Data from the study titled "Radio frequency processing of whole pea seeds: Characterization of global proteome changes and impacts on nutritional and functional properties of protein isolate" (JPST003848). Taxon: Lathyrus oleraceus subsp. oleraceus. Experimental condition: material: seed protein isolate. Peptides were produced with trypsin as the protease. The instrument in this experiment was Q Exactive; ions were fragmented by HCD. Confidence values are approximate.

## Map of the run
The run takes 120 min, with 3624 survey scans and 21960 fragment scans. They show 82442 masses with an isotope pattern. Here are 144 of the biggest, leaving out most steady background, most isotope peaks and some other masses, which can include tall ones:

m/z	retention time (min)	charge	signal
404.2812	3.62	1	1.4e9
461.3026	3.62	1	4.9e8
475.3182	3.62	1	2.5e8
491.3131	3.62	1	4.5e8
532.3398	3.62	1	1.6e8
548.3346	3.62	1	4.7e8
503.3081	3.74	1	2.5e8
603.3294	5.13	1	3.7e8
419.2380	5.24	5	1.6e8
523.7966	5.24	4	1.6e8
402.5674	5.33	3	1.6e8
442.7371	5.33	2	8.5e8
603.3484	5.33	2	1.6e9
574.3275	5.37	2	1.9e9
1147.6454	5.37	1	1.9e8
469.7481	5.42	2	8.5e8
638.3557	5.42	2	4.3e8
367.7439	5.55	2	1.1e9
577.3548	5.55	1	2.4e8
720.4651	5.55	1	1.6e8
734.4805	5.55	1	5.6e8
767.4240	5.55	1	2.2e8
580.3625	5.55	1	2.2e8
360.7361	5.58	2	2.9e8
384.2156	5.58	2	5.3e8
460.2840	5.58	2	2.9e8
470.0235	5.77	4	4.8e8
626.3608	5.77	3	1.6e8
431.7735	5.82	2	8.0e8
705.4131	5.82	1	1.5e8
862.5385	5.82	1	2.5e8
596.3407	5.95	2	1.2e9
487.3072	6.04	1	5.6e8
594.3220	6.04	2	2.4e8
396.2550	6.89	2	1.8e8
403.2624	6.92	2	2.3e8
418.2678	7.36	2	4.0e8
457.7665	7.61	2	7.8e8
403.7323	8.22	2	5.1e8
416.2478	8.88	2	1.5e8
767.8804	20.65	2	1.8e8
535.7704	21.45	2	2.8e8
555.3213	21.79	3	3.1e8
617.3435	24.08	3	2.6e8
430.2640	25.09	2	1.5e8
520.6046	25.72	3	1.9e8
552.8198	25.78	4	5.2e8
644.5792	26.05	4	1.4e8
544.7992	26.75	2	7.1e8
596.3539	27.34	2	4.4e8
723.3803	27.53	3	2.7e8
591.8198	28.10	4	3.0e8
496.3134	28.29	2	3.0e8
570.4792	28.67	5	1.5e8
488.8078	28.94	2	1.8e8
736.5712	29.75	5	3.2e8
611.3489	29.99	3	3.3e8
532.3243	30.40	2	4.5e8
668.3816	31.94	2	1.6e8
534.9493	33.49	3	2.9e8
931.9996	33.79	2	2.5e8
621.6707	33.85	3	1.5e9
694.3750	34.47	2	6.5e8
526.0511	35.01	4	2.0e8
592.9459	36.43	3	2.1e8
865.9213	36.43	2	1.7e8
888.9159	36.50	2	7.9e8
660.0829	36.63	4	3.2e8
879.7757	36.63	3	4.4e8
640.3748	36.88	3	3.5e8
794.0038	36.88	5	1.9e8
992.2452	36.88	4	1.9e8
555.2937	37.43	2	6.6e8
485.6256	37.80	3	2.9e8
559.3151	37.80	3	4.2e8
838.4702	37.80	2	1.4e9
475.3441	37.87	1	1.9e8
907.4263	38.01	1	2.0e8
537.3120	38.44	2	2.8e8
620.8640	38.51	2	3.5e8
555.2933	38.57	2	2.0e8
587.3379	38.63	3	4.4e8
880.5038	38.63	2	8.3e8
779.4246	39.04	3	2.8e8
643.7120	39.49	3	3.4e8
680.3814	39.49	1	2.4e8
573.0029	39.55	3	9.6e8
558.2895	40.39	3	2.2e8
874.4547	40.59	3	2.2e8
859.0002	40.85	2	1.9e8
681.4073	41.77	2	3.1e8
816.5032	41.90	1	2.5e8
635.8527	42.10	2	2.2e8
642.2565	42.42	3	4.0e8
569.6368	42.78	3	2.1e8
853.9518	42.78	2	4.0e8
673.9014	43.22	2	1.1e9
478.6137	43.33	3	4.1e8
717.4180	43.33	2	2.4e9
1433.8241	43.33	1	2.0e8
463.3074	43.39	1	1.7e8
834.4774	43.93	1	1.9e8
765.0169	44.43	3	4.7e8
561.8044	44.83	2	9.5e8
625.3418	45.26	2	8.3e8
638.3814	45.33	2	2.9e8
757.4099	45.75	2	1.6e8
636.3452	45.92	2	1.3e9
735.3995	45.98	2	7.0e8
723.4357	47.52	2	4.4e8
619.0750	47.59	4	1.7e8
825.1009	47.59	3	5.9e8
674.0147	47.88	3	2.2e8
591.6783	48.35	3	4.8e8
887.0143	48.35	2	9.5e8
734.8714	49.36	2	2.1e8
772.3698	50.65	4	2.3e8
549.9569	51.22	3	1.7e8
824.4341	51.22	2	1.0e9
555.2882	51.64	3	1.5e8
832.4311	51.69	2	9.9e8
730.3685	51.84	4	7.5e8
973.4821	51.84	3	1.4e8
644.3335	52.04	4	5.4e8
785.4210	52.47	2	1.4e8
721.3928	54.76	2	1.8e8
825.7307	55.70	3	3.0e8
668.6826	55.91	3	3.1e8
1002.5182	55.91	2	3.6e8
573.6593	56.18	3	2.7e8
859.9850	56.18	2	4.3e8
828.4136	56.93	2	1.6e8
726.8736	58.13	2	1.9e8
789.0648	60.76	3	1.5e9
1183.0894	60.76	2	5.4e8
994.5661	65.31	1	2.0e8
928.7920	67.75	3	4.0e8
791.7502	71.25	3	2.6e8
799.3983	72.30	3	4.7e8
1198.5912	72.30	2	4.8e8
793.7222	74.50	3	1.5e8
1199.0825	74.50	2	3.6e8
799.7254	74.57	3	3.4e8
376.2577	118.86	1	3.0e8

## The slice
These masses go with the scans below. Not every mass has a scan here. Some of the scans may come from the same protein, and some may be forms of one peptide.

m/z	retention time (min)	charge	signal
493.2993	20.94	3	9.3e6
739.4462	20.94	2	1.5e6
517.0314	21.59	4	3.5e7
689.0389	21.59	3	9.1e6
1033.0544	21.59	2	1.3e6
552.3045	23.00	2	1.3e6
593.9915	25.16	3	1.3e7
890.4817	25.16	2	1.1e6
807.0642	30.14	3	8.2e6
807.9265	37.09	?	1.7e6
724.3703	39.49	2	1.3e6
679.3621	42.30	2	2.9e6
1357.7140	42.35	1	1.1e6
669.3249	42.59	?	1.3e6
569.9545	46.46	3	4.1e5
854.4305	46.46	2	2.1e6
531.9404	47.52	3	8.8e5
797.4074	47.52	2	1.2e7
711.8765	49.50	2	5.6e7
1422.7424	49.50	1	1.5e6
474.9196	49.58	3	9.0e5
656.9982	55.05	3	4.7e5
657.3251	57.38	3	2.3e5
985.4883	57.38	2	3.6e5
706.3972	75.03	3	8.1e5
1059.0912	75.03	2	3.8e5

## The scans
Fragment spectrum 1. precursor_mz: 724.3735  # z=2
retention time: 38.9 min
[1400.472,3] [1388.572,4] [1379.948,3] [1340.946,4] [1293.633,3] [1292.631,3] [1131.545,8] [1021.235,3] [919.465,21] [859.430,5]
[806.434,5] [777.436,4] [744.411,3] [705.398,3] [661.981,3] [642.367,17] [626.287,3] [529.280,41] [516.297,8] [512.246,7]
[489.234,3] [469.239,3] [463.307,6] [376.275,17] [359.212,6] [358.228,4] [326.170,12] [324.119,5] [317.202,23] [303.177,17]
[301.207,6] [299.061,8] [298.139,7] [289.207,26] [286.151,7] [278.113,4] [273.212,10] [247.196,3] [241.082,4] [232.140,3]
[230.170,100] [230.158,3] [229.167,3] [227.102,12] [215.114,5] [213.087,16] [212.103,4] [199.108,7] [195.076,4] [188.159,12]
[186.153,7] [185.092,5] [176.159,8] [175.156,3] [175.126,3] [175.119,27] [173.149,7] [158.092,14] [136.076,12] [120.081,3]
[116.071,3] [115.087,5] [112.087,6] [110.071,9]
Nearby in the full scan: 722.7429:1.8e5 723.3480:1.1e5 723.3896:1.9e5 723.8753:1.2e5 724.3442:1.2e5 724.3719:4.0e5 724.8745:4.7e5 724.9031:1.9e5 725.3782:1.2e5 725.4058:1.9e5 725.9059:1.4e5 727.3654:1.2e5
Fragment ions:
  112.087 R-17 immonium
  136.076 Y immonium
  158.092 y1-17
  175.119 y1
  215.114 y2-17
  230.170 tag ion
  232.140 y2
  286.151 y3-17
  289.207 a1
  298.139 int. PEA
  303.177 y3
  317.202 b1
  326.170 int. PDI
  489.234 int. PDIY
  512.246 y5-17
  529.280 b3
  626.287 y6-17
  642.367 b4
  919.465 b6
  1131.545 y10
Putative IDs: {"[+229.1629]-SPDIYNPEAGR": 0.99}
Source protein: Legumin A2 (LEGA2, P15838) (or a close relative)

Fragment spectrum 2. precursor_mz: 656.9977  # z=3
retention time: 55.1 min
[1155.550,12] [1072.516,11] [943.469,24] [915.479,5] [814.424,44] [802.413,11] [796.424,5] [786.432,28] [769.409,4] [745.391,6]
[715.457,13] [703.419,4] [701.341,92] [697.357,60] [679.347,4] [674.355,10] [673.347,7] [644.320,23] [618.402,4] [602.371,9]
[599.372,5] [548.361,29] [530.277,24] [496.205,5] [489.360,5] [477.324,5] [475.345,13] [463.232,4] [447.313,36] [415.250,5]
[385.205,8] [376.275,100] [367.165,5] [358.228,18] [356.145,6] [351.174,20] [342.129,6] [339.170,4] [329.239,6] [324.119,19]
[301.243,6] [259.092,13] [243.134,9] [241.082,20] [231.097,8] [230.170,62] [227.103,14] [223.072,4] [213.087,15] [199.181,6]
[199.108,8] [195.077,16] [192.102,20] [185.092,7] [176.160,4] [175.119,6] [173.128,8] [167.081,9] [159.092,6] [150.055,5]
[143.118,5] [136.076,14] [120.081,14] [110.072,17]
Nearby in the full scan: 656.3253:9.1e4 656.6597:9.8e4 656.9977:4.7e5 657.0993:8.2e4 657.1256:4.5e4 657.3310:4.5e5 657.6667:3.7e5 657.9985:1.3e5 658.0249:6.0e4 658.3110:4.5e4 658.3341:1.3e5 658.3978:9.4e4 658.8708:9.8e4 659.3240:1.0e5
Fragment ions:
  213.087 int. ET-18
  230.170 tag ion
  231.097 int. ET
  241.082 int. EE-18
  243.134 int. LE
  259.092 int. EE
  358.228 b1
  376.275 y1
  415.250 b2
  447.313 y2
  530.277 b3
  548.361 y3
  644.320 b4
  673.347 a5
  679.347 y4-18
  697.357 y4
  701.341 b5
  786.432 a6
  796.424 y5
  814.424 b6
  915.479 a7
  943.469 b7
  1072.516 b8
  1155.550 y8
Putative IDs: {"[+229.1629]-QGDNGLEETVC[+45.9877]TAK[+229.1629]": 0.90}
Source protein: Legumin A2 (LEGA2, P15838) (or a close relative)

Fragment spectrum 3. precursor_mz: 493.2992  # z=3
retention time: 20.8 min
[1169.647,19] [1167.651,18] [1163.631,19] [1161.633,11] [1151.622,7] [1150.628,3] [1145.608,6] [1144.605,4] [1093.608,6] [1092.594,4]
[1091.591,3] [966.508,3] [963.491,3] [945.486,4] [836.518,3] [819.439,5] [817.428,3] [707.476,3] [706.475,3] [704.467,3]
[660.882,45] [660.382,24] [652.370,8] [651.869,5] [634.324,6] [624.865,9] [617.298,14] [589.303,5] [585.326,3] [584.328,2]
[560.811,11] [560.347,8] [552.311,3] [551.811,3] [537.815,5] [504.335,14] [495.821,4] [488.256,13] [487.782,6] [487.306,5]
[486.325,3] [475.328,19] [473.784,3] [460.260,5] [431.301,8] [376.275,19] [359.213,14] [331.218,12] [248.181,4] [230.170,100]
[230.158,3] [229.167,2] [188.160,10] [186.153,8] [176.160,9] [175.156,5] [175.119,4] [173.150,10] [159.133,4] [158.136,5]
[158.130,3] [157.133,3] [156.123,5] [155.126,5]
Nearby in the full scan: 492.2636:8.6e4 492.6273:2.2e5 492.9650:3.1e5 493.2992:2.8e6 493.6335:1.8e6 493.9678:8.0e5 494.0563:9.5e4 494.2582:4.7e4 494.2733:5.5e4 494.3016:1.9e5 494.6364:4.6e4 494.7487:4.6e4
Fragment ions:
  230.170 tag ion
  331.218 a1
  359.213 b1
  376.275 y1
  431.301 y4^2
  460.260 a2
  486.325 y3-18
  487.306 y3-17
  487.782 b4^2
  488.256 b2
  495.821 y5^2
  504.335 y3
  551.811 b6^2
  552.311 b6^2+i
  560.347 y6^2
  589.303 a3
  617.298 b3
Putative IDs: {"[+229.1629]-EEEK[+229.1629]AGK[+229.1629]": 0.95}
Source protein: Envelope-like protein (KIW84_021148, A0A9D4Y7H4)

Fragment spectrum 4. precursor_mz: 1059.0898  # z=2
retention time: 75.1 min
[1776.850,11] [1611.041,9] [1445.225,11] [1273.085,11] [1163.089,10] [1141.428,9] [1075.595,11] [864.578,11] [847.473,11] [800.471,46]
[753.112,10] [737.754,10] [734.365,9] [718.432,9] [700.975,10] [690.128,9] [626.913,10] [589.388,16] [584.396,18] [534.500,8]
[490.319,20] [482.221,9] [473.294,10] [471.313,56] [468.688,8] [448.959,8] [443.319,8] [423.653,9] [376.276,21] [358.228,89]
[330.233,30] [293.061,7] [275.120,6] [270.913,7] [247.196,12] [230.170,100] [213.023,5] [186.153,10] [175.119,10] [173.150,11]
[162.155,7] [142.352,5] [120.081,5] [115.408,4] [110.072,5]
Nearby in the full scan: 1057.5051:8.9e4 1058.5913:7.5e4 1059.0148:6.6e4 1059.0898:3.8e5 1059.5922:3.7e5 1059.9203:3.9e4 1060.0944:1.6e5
Fragment ions:
  230.170 tag ion
  330.233 a1
  358.228 b1
  376.276 y1
  443.319 a2
  471.313 b2
  473.294 y2-17
  490.319 y2
  584.396 b3
  589.388 y3
  718.432 y4
  800.471 b5
  847.473 y5
Putative IDs: {"[+229.1629]-QLLTDLEEVEEVNK[+229.1629]": 0.99}
Source protein: Trafficking protein particle complex subunit (KIW84_073584, A0A9D4ZWW4)

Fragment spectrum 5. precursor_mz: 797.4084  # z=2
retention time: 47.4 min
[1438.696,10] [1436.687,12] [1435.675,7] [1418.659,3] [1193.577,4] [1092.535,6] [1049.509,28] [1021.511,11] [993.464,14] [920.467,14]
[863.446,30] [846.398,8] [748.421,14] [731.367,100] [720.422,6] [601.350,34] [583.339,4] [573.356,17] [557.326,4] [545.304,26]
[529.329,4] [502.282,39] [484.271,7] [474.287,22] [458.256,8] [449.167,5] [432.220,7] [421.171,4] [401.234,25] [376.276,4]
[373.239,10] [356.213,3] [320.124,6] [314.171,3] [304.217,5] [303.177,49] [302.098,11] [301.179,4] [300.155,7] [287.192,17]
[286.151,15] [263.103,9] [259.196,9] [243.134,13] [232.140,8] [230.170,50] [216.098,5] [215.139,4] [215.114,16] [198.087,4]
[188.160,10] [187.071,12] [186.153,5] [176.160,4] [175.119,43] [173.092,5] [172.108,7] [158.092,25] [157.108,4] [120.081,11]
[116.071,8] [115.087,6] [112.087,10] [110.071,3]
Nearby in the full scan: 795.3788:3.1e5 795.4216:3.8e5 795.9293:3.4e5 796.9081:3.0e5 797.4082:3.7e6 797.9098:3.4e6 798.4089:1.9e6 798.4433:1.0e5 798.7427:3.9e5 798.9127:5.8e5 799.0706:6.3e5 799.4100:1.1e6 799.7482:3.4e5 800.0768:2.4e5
Fragment ions:
  112.087 R-17 immonium
  120.081 F immonium
  157.108 y1-18
  158.092 y1-17
  175.119 y1
  187.071 int. GE
  198.087 int. NT-18
  215.114 y2-17
  215.139 int. EL-28
  216.098 int. NT
  230.170 tag ion
  232.140 y2
  243.134 int. EL
  259.196 a1
  263.103 int. FD
  286.151 y3-17
  287.192 b1
  300.155 int. GEL
  302.098 int. DGE
  303.177 y3
  314.171 int. LEA
  320.124 int. FDG
  373.239 a2
  401.234 b2
  432.220 y4
  449.167 int. FDGE
  474.287 a3
  484.271 b3-18
  502.282 b3
  545.304 y5
  573.356 a4
  583.339 b4-18
  601.350 b4
  720.422 a5
  731.367 y7
  748.421 b5
  846.398 y8
  863.446 b6
  920.467 b7
  993.464 y9
  1021.511 a8
  1049.509 b8
  1092.535 y10
  1193.577 y11
Putative IDs: {"[+229.1629]-GNTVFDGELEAGR": 0.99}
Source protein: Legumin A2 (LEGA2, P15838) (or a close relative)

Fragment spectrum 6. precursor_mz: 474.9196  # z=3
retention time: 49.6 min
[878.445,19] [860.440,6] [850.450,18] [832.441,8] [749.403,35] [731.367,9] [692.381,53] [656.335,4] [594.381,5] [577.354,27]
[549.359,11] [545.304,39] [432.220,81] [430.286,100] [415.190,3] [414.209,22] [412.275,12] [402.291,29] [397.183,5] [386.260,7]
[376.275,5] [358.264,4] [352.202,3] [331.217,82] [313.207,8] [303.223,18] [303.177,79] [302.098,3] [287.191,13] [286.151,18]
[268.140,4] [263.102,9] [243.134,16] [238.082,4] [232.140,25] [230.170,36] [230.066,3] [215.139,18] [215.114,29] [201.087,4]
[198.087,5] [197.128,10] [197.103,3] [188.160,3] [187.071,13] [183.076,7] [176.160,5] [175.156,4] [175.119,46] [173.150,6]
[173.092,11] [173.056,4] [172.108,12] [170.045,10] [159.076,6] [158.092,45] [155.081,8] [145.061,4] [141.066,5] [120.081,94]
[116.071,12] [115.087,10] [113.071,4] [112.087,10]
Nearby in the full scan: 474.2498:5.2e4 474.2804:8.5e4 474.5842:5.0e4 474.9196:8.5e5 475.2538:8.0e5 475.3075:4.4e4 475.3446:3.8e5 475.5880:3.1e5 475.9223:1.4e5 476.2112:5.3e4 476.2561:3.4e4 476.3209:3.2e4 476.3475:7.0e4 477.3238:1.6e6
Against scan 5, the neutral mass is about 171.07 Da lighter. The peaks in common include that scan's y1, y2, y3, y4, y5 and y7. Moved by the same mass: that scan's b3 to 331.217 (b1 here), b4 to 430.286 (b2 here), b5 to 577.354 (b3 here), b6 to 692.381 (b4 here), b7 to 749.403 (b5 here).
Fragment ions:
  112.087 R-17 immonium
  120.081 F immonium
  145.061 int. DG-28
  158.092 y1-17
  159.076 int. GE-28
  173.056 int. DG
  173.092 int. EA-28
  175.119 y1
  183.076 int. EA-18
  187.071 int. GE
  201.087 int. EA
  215.114 y2-17
  215.139 int. EL-28
  230.170 tag ion
  232.140 y2
  243.134 int. EL
  263.102 int. FD
  286.151 y3-17
  302.098 int. DGE
  303.177 y3
  303.223 a1
  331.217 b1
  402.291 a2
  412.275 b2-18
  414.209 y4-18
  415.190 y4-17
  430.286 b2
  432.220 y4
  545.304 y5
  549.359 a3
  577.354 b3
  656.335 y6-18
  692.381 b4
  731.367 y7
  749.403 b5
  850.450 a6
  860.440 b6-18
  878.445 b6
Putative IDs: {"[+229.1629]-TVFDGELEAGR": 0.99}
Source protein: Legumin A2 (LEGA2, P15838) (or a close relative)

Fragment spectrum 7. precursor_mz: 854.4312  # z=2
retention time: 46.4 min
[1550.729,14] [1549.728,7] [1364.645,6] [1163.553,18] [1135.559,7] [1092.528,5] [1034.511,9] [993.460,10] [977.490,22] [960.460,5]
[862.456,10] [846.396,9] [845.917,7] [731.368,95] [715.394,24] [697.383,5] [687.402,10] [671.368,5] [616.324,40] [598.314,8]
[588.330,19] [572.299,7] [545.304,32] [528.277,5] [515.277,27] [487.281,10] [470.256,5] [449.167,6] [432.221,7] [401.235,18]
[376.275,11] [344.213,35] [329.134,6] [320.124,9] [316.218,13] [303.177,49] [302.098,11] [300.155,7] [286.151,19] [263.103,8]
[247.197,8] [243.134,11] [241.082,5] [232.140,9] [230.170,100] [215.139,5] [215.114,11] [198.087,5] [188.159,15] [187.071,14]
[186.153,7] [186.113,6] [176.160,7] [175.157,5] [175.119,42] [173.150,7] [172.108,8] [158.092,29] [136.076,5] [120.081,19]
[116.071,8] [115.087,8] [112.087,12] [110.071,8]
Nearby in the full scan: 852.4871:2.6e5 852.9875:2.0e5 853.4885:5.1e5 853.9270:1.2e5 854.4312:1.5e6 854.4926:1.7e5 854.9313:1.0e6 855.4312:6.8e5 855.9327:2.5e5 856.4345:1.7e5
Compared with scan 5, the neutral mass is about 114.05 Da heavier. The peaks in common include that scan's y2, y3, y4, y5, y7, y8, y9 and y10. Shifted by that mass: scan 5's b1 to 401.235 (b2 here), b2 to 515.277 (b3 here), b3 to 616.324 (b4 here), b4 to 715.394 (b5 here), b5 to 862.456 (b6 here).
Fragment ions:
  112.087 R-17 immonium
  120.081 F immonium
  158.092 y1-17
  175.119 y1
  187.071 int. GE
  215.114 y2-17
  215.139 int. EL-28
  230.170 tag ion
  232.140 y2
  243.134 int. EL
  263.103 int. FD
  286.151 y3-17
  300.155 int. GEL
  302.098 int. DGE
  303.177 y3
  316.218 a1
  320.124 int. FDG
  344.213 b1
  401.235 b2
  432.221 y4
  449.167 int. FDGE
  487.281 a3
  515.277 b3
  528.277 y5-17
  545.304 y5
  588.330 a4
  598.314 b4-18
  616.324 b4
  687.402 a5
  697.383 b5-18
  715.394 b5
  731.368 y7
  845.917 precursor-17^2
  846.396 y8
  862.456 b6
  960.460 b7-17
  977.490 b7
  993.460 y9
  1034.511 b8
  1092.528 y10
  1135.559 a9
  1163.553 b9
  1364.645 y13
Putative IDs: {"[+229.1629]-NGNTVFDGELEAGR": 0.99}
Source protein: Legumin A2 (LEGA2, P15838) (or a close relative)

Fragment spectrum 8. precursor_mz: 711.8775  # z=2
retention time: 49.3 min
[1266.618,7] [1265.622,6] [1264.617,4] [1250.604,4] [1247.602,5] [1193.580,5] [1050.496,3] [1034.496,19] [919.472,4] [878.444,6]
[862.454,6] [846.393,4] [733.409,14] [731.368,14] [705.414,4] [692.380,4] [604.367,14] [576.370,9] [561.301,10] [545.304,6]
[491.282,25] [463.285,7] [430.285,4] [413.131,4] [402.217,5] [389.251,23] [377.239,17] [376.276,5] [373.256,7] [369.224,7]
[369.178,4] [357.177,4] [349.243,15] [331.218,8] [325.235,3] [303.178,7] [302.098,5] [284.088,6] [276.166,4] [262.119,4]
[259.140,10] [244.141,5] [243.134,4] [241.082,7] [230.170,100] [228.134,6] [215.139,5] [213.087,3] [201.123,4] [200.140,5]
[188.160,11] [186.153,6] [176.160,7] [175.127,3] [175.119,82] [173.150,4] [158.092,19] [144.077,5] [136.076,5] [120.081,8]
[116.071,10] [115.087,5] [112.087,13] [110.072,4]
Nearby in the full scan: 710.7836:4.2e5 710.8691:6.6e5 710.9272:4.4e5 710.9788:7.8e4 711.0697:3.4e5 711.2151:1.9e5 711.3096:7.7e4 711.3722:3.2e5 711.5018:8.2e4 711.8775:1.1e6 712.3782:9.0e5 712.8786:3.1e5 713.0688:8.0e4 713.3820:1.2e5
Same neutral mass as scan 6, at another charge and at about the same time. The peaks in common include scan 6's b1, b2, b4, b6, y1, y3, y5 and y7.
Fragment ions:
  112.087 R-17 immonium
  120.081 F immonium
  158.092 y1-17
  175.119 y1
  230.170 tag ion
  284.088 int. DGE-18
  302.098 int. DGE
  303.178 y3
  331.218 b1
  430.285 b2
  545.304 y5
  692.380 b4
  731.368 y7
  846.393 y8
  878.444 b6
Putative IDs: {"[+229.1629]-TVFDGELEAGR": 0.99}
Source protein: Legumin A2 (LEGA2, P15838) (or a close relative)

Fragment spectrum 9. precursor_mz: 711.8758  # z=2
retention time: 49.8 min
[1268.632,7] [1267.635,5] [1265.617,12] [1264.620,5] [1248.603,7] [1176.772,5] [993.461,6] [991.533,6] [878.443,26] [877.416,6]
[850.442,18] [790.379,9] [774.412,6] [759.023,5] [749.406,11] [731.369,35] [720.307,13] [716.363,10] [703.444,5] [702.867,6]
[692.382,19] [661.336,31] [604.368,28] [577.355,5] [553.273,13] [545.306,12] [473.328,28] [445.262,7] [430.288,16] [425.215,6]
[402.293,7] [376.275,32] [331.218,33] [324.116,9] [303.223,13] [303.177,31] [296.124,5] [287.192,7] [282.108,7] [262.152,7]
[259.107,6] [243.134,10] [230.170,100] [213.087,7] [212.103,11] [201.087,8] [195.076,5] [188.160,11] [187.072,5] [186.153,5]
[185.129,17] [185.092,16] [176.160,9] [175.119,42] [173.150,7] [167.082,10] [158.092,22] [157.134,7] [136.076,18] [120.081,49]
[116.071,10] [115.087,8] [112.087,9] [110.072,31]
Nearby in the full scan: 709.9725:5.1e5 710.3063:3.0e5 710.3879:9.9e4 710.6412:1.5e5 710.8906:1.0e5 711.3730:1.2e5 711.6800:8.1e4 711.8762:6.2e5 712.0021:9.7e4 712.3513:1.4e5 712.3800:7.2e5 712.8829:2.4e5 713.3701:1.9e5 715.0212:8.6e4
Same neutral mass as scan 6, in a different charge state and at about the same time. The peaks in common include that scan's b3, b4, b5, b6, y1, y3, y5 and y7.
Fragment ions:
  112.087 R-17 immonium
  120.081 F immonium
  158.092 y1-17
  175.119 y1
  230.170 tag ion
  303.177 y3
  303.223 a1
  331.218 b1
  402.293 a2
  430.288 b2
  545.306 y5
  577.355 b3
  692.382 b4
  702.867 precursor-18^2
  731.369 y7
  749.406 b5
  878.443 b6
  991.533 b7
  993.461 y9
Putative IDs: {"[+229.1629]-TVFDGELEAGR": 0.99}
Source protein: Legumin A2 (LEGA2, P15838) (or a close relative)

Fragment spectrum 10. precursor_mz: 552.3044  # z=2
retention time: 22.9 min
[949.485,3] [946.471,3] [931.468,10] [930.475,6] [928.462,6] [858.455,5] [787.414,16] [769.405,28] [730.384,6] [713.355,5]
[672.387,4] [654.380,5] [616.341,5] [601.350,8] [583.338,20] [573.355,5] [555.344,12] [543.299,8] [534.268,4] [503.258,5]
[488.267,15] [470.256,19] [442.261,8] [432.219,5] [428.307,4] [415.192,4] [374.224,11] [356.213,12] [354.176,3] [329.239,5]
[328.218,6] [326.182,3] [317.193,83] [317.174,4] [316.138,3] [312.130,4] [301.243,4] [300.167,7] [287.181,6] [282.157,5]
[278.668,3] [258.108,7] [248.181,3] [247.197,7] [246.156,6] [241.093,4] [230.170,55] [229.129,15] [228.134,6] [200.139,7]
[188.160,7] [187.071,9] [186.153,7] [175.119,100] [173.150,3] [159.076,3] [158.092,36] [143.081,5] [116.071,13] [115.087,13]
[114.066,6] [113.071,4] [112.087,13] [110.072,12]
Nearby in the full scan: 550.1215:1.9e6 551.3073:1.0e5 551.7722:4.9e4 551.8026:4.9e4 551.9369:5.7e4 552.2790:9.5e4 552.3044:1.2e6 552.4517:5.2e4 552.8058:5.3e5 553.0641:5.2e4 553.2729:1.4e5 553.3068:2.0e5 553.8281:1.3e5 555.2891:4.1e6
Fragment ions:
  112.087 R-17 immonium
  115.087 int. AA-28
  143.081 int. AA
  158.092 y1-17
  159.076 int. AD-28
  175.119 y1
  187.071 int. AD
  200.139 int. NL-28
  228.134 int. NL
  230.170 tag ion
  258.108 int. AAD
  356.213 b2-18
  374.224 b2
  415.192 y4-17
  432.219 y4
  470.256 b3-18
  488.267 b3
  503.258 y5
  543.299 precursor-18^2
  573.355 a4
  583.338 b4-18
  601.350 b4
  616.341 y6
  654.380 b5-18
  672.387 b5
  713.355 y7-17
  730.384 y7
Putative IDs: {"[+229.1629]-SGNLAAADR": 0.90}
Source protein: Smr domain-containing protein (KIW84_055323, A0A9D5AFN6)

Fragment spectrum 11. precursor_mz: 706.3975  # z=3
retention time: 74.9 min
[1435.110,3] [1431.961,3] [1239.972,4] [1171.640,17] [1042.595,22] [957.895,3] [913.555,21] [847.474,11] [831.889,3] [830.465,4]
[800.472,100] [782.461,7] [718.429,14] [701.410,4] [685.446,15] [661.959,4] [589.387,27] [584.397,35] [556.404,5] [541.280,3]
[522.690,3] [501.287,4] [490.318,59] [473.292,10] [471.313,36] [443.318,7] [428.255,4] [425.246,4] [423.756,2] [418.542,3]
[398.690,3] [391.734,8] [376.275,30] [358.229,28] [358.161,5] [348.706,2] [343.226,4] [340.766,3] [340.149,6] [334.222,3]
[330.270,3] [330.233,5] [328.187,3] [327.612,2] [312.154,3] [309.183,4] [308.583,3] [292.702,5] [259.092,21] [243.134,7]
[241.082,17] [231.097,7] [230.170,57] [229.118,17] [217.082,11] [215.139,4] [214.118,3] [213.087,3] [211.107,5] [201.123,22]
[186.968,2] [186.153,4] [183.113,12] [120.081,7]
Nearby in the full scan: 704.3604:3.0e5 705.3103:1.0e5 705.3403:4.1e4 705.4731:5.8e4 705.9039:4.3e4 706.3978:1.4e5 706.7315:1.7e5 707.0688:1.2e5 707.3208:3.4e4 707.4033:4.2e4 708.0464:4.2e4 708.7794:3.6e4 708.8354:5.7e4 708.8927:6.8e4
Same neutral mass as scan 4, in a different charge state and at about the same time. Shared peaks include scan 4's b2, b3, b5, y1, y2, y3, y4 and y5.
Fragment ions:
  201.123 int. DL-28
  214.118 int. VN
  215.139 int. LT
  217.082 int. TD
  229.118 int. DL
  230.170 tag ion
  231.097 int. EE-28
  241.082 int. EE-18
  243.134 int. LE
  259.092 int. EE
  330.233 a1
  340.149 int. DLE-18
  358.161 int. DLE
  358.229 b1
  376.275 y1
  443.318 a2
  471.313 b2
  473.292 y2-17
  490.318 y2
  556.404 a3
  584.397 b3
  589.387 y3
  685.446 b4
  701.410 y4-17
  718.429 y4
  782.461 b5-18
  800.472 b5
  847.474 y5
  913.555 b6
  1042.595 b7
  1171.640 b8
Putative IDs: {"[+229.1629]-QLLTDLEEVEEVNK[+229.1629]": 0.99}
Source protein: Trafficking protein particle complex subunit (KIW84_073584, A0A9D4ZWW4)

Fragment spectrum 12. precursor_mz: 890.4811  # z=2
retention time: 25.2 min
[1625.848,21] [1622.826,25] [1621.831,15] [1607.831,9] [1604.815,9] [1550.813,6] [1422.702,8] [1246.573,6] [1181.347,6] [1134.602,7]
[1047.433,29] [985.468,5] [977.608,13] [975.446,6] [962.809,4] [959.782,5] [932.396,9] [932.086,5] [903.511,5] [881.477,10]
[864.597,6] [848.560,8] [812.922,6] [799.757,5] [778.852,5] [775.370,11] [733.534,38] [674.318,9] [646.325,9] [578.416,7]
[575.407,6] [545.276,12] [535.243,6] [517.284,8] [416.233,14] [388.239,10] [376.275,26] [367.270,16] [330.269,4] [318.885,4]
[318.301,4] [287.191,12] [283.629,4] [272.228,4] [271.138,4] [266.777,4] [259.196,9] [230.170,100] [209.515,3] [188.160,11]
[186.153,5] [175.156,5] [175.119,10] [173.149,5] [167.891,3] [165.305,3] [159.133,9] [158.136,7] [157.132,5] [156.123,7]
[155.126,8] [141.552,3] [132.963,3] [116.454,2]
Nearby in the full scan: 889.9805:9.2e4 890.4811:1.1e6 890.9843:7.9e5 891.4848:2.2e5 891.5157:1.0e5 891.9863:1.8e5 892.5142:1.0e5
Fragment ions:
  230.170 tag ion
  259.196 a1
  287.191 b1
  376.275 y1
  388.239 a2
  416.233 b2
  517.284 a3
  545.276 b3
  646.325 a4
  674.318 b4
  733.534 y2
  848.560 y3
  881.477 precursor-18^2
  932.396 b6
  977.608 y4
  1047.433 b7
Putative IDs: {"[+229.1629]-GEEEEEDK[+229.1629]K[+229.1629]": 0.99}
Source protein: Legumin A2 (LEGA2, P15838) (or a close relative)

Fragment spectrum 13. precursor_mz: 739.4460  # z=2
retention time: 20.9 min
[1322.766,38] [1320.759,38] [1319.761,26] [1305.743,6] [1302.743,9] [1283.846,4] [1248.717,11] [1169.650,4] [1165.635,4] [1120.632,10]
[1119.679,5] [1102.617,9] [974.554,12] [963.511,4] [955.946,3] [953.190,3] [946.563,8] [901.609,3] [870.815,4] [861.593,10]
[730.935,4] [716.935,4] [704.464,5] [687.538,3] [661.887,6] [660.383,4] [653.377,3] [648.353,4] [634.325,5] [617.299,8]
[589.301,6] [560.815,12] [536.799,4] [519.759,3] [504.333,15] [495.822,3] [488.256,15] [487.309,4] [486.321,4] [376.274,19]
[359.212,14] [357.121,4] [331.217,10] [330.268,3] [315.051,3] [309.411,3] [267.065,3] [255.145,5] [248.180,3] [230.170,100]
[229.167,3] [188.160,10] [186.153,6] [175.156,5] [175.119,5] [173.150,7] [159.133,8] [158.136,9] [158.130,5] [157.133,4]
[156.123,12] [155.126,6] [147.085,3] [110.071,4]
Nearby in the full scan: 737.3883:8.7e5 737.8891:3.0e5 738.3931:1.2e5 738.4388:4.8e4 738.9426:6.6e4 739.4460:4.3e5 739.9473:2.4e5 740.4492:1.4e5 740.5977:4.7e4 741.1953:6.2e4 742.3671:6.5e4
Same neutral mass as scan 3, at another charge and at about the same time. The peaks in common include scan 3's b1, b2, b3, y1, y3 and y5^2.
Fragment ions:
  230.170 tag ion
  331.217 a1
  359.212 b1
  376.274 y1
  486.321 y3-18
  487.309 y3-17
  488.256 b2
  495.822 y5^2
  504.333 y3
  589.301 a3
  617.299 b3
  730.935 precursor-17^2
  861.593 y4
  946.563 a4
  974.554 b4
  1102.617 b6
  1119.679 y6
Putative IDs: {"[+229.1629]-EEEK[+229.1629]AGK[+229.1629]": 0.95}
Source protein: Envelope-like protein (KIW84_021148, A0A9D4Y7H4)

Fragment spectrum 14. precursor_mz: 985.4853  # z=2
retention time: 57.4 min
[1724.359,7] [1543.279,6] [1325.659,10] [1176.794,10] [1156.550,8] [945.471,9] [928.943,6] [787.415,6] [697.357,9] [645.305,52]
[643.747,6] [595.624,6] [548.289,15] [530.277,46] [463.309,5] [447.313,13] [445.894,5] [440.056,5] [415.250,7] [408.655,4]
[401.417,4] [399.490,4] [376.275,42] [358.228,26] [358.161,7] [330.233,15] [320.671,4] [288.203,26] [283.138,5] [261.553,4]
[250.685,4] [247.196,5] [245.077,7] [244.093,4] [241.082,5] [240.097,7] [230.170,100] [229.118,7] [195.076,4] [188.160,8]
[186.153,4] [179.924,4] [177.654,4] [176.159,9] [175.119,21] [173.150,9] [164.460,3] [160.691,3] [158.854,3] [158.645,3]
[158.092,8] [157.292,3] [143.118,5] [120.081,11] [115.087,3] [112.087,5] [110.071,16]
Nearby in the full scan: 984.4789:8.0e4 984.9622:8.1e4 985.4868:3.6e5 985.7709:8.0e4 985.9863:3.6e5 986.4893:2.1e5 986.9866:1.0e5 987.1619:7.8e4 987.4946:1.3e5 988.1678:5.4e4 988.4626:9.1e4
Against scan 2, this peptide measures about 0.98 Da heavier. Shared peaks include that scan's b1, b2, b3, y1, y2 and y4. Moved by the same mass: scan 2's b4 to 645.305.
Fragment ions:
  230.170 tag ion
  330.233 a1
  358.228 b1
  376.275 y1
  415.250 b2
  447.313 y2
  530.277 b3
  645.305 b4
  697.357 y4
  1325.659 y10
Putative IDs: {"[+229.1629]-QGDN[+0.9840]GLEETVC[+45.9877]TAK[+229.1629]": 0.55}
Source protein: Legumin A2 (LEGA2, P15838) (or a close relative), if the peptide is right

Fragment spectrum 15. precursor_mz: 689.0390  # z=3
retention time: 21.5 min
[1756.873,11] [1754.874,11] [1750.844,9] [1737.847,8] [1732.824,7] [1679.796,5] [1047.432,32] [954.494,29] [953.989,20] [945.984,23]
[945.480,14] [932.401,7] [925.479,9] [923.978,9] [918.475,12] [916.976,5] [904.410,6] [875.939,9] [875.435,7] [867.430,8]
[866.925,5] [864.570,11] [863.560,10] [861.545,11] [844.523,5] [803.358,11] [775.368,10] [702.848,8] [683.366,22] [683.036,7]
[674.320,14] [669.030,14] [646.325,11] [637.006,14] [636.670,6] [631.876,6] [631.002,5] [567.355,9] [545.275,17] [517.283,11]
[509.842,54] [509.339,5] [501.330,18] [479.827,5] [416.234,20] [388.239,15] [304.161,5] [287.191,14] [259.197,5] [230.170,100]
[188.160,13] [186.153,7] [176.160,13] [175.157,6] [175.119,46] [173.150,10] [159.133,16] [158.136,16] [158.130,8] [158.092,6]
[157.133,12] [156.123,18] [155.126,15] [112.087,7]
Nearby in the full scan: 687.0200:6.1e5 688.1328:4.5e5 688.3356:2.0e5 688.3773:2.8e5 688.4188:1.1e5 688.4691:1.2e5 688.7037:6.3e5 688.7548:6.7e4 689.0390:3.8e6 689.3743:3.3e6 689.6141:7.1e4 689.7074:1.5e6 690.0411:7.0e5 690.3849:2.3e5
Against scan 12, this peptide measures about 285.15 Da heavier. Shared peaks include that scan's b1, b2, b3, b4, b6 and b7.
Fragment ions:
  112.087 R-17 immonium
  158.092 y1-17
  175.119 y1
  230.170 tag ion
  259.197 a1
  287.191 b1
  304.161 y2
  388.239 a2
  416.234 b2
  501.330 y4-17^2
  509.842 y4^2
  517.283 a3
  545.275 b3
  567.355 y5^2
  631.876 y6^2
  646.325 a4
  674.320 b4
  683.036 precursor-18^3
  683.366 precursor-17^3
  702.848 b8^2
  775.368 a5
  803.358 b5
  904.410 a6
  932.401 b6
  1047.432 b7
Putative IDs: {"[+229.1629]-GEEEEEDK[+229.1629]K[+229.1629]ER": 0.99}
Source protein: Legumin A2 (LEGA2, P15838) (or a close relative)

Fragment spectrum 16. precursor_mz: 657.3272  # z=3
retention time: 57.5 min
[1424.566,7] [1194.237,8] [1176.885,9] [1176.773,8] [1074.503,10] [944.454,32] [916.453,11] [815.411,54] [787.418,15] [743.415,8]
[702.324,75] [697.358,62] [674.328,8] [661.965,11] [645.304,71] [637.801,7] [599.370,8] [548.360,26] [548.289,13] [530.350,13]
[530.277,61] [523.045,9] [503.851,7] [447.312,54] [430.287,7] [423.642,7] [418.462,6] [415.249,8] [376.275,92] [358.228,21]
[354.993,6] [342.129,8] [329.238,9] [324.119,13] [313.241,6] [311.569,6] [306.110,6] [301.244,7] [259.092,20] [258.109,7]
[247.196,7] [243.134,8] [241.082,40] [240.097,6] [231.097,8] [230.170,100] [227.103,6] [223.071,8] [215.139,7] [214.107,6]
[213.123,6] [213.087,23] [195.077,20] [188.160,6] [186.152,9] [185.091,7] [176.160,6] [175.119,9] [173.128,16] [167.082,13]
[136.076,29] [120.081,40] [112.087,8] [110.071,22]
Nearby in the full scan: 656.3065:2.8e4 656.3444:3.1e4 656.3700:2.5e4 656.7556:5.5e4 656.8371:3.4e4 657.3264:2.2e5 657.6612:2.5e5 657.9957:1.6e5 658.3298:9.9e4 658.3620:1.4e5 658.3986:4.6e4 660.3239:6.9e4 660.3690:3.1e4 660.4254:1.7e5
Compared with scan 2, the neutral mass is about 0.99 Da heavier. Recurring here: that scan's b1, b2, b3, y1, y2, y3 and y4. Shifted by that mass: scan 2's b4 to 645.304, b5 to 702.324, b6 to 815.411, b7 to 944.454.
Fragment ions:
  213.087 int. ET-18
  215.139 int. LE-28
  230.170 tag ion
  231.097 int. ET
  241.082 int. EE-18
  243.134 int. LE
  259.092 int. EE
  358.228 b1
  376.275 y1
  415.249 b2
  430.287 y2-17
  447.312 y2
  530.277 b3
  530.350 y3-18
  548.360 y3
  645.304 b4
  674.328 a5
  697.358 y4
  702.324 b5
  787.418 a6
  815.411 b6
  916.453 a7
  944.454 b7
Putative IDs: {"[+229.1629]-QGDN[+0.9840]GLEETVC[+45.9877]TAK[+229.1629]": 0.90}
Source protein: Legumin A2 (LEGA2, P15838) (or a close relative)

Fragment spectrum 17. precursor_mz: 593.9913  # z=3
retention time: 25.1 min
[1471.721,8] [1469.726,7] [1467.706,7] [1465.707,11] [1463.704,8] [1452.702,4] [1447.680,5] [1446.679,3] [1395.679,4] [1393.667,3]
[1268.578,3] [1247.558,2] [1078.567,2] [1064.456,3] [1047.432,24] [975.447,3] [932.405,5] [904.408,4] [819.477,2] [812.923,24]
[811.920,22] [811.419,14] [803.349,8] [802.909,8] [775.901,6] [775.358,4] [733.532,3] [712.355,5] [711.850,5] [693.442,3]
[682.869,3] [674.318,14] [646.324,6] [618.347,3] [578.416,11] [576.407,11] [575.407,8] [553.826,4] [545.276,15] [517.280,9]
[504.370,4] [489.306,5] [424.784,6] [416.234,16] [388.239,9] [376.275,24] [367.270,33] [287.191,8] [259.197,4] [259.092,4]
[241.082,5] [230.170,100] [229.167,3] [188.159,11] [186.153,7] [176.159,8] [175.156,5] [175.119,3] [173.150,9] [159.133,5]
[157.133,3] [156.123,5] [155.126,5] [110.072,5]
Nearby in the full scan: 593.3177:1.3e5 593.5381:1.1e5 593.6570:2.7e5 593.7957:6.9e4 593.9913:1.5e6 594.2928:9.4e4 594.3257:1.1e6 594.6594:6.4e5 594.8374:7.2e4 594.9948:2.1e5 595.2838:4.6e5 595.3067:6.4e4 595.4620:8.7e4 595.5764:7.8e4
Same neutral mass as scan 12, in a different charge state and at about the same time. The peaks in common include that scan's b1, b2, b3, b4, b6, b7, y1 and y2.
Fragment ions:
  230.170 tag ion
  259.197 a1
  287.191 b1
  367.270 y2^2
  376.275 y1
  388.239 a2
  416.234 b2
  424.784 y3^2
  489.306 y4^2
  517.280 a3
  545.276 b3
  553.826 y5^2
  618.347 y6^2
  646.324 a4
  674.318 b4
  682.869 y7^2
  733.532 y2
  904.408 a6
  932.405 b6
  1047.432 b7
Putative IDs: {"[+229.1629]-GEEEEEDK[+229.1629]K[+229.1629]": 0.99}
Source protein: Legumin A2 (LEGA2, P15838) (or a close relative)

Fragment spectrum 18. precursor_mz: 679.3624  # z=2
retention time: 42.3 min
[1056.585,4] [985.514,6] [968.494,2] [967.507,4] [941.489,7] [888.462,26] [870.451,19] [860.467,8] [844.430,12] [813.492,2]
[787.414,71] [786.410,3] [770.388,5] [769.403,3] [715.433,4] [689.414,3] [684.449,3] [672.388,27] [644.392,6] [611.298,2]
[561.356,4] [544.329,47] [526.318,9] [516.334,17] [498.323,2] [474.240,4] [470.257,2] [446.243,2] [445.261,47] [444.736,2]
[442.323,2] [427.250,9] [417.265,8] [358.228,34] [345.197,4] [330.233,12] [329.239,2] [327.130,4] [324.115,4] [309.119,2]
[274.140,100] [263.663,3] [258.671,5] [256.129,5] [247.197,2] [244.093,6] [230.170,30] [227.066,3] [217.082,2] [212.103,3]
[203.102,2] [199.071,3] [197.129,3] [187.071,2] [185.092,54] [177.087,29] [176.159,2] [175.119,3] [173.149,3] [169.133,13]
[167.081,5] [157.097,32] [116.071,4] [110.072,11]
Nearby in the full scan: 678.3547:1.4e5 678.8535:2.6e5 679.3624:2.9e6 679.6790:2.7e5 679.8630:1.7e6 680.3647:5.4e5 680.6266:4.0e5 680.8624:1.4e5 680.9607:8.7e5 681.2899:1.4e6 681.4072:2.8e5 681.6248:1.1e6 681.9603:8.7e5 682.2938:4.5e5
Fragment ions:
  157.097 int. PS-28
  167.081 int. PS-18
  169.133 int. PV-28
  177.087 y2
  185.092 int. PS
  197.129 int. PV
  199.071 int. DT-18
  217.082 int. DT
  230.170 tag ion
  244.093 int. QD
  256.129 y3-18
  274.140 y3
  330.233 a1
  358.228 b1
  417.265 a2
  427.250 b2-18
  445.261 b2
  470.257 y5
  516.334 a3
  526.318 b3-18
  544.329 b3
  644.392 a4
  672.388 b4
  769.403 b5-18
  770.388 b5-17
  787.414 b5
  860.467 a6
  870.451 b6-18
  888.462 b6
  967.507 b7-18
  968.494 b7-17
  985.514 b7
Putative IDs: {"[+229.1629]-QSVQDTPVPSA": 0.99}
Source protein: Proteasome subunit beta (KIW84_025552, A0A9D4YKS7)

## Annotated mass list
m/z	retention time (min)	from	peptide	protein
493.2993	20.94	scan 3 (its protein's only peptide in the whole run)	[+229.1629]-EEEK[+229.1629]AGK[+229.1629]	Envelope-like protein (A0A9D4Y7H4) (rests on one peptide)
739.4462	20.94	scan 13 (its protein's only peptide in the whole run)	[+229.1629]-EEEK[+229.1629]AGK[+229.1629]	Envelope-like protein (A0A9D4Y7H4) (rests on one peptide)
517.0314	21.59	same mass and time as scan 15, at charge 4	[+229.1629]-GEEEEEDK[+229.1629]K[+229.1629]ER	LEGA2 (or a close relative)
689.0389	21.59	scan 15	[+229.1629]-GEEEEEDK[+229.1629]K[+229.1629]ER	LEGA2 (or a close relative)
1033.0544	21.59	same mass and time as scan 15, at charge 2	[+229.1629]-GEEEEEDK[+229.1629]K[+229.1629]ER	LEGA2 (or a close relative)
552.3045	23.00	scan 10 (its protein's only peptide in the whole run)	[+229.1629]-SGNLAAADR	Smr domain-containing protein (A0A9D5AFN6) (rests on one peptide)
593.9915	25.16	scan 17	[+229.1629]-GEEEEEDK[+229.1629]K[+229.1629]	LEGA2 (or a close relative)
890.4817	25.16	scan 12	[+229.1629]-GEEEEEDK[+229.1629]K[+229.1629]	LEGA2 (or a close relative)
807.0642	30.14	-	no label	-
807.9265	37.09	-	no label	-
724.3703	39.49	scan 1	[+229.1629]-SPDIYNPEAGR	LEGA2 (or a close relative)
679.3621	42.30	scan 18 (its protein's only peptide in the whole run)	[+229.1629]-QSVQDTPVPSA	Proteasome subunit beta (A0A9D4YKS7) (rests on one peptide)
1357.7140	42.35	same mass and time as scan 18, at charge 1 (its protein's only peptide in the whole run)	[+229.1629]-QSVQDTPVPSA	Proteasome subunit beta (A0A9D4YKS7) (rests on one peptide)
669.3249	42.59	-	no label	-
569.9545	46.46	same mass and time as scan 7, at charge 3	[+229.1629]-NGNTVFDGELEAGR	LEGA2 (or a close relative)
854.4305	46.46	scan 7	[+229.1629]-NGNTVFDGELEAGR	LEGA2 (or a close relative)
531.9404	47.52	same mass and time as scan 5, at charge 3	[+229.1629]-GNTVFDGELEAGR	LEGA2 (or a close relative)
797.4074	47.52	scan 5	[+229.1629]-GNTVFDGELEAGR	LEGA2 (or a close relative)
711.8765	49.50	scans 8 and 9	[+229.1629]-TVFDGELEAGR	LEGA2 (or a close relative)
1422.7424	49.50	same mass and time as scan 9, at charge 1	[+229.1629]-TVFDGELEAGR	LEGA2 (or a close relative)
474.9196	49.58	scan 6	[+229.1629]-TVFDGELEAGR	LEGA2 (or a close relative)
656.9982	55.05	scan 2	[+229.1629]-QGDNGLEETVC[+45.9877]TAK[+229.1629]	LEGA2 (or a close relative)
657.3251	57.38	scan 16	[+229.1629]-QGDN[+0.9840]GLEETVC[+45.9877]TAK[+229.1629]	LEGA2 (or a close relative)
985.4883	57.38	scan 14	[+229.1629]-QGDN[+0.9840]GLEETVC[+45.9877]TAK[+229.1629] (uncertain)	LEGA2 (or a close relative), if the peptide is right
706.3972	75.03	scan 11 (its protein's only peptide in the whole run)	[+229.1629]-QLLTDLEEVEEVNK[+229.1629]	Trafficking protein particle complex subunit (A0A9D4ZWW4) (rests on one peptide)
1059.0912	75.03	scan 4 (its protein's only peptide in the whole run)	[+229.1629]-QLLTDLEEVEEVNK[+229.1629]	Trafficking protein particle complex subunit (A0A9D4ZWW4) (rests on one peptide)

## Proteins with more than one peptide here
- Scans 1, 2, 5, 6, 7, 8, 9, 12, 15, 16 and 17: 7 peptides of Legumin A2 (LEGA2, P15838). These scans cover residues 311-321, 332-345, 355-365 and 422-435 of its 520 residues. Each could also come from a close relative. Scan 14 may belong here too.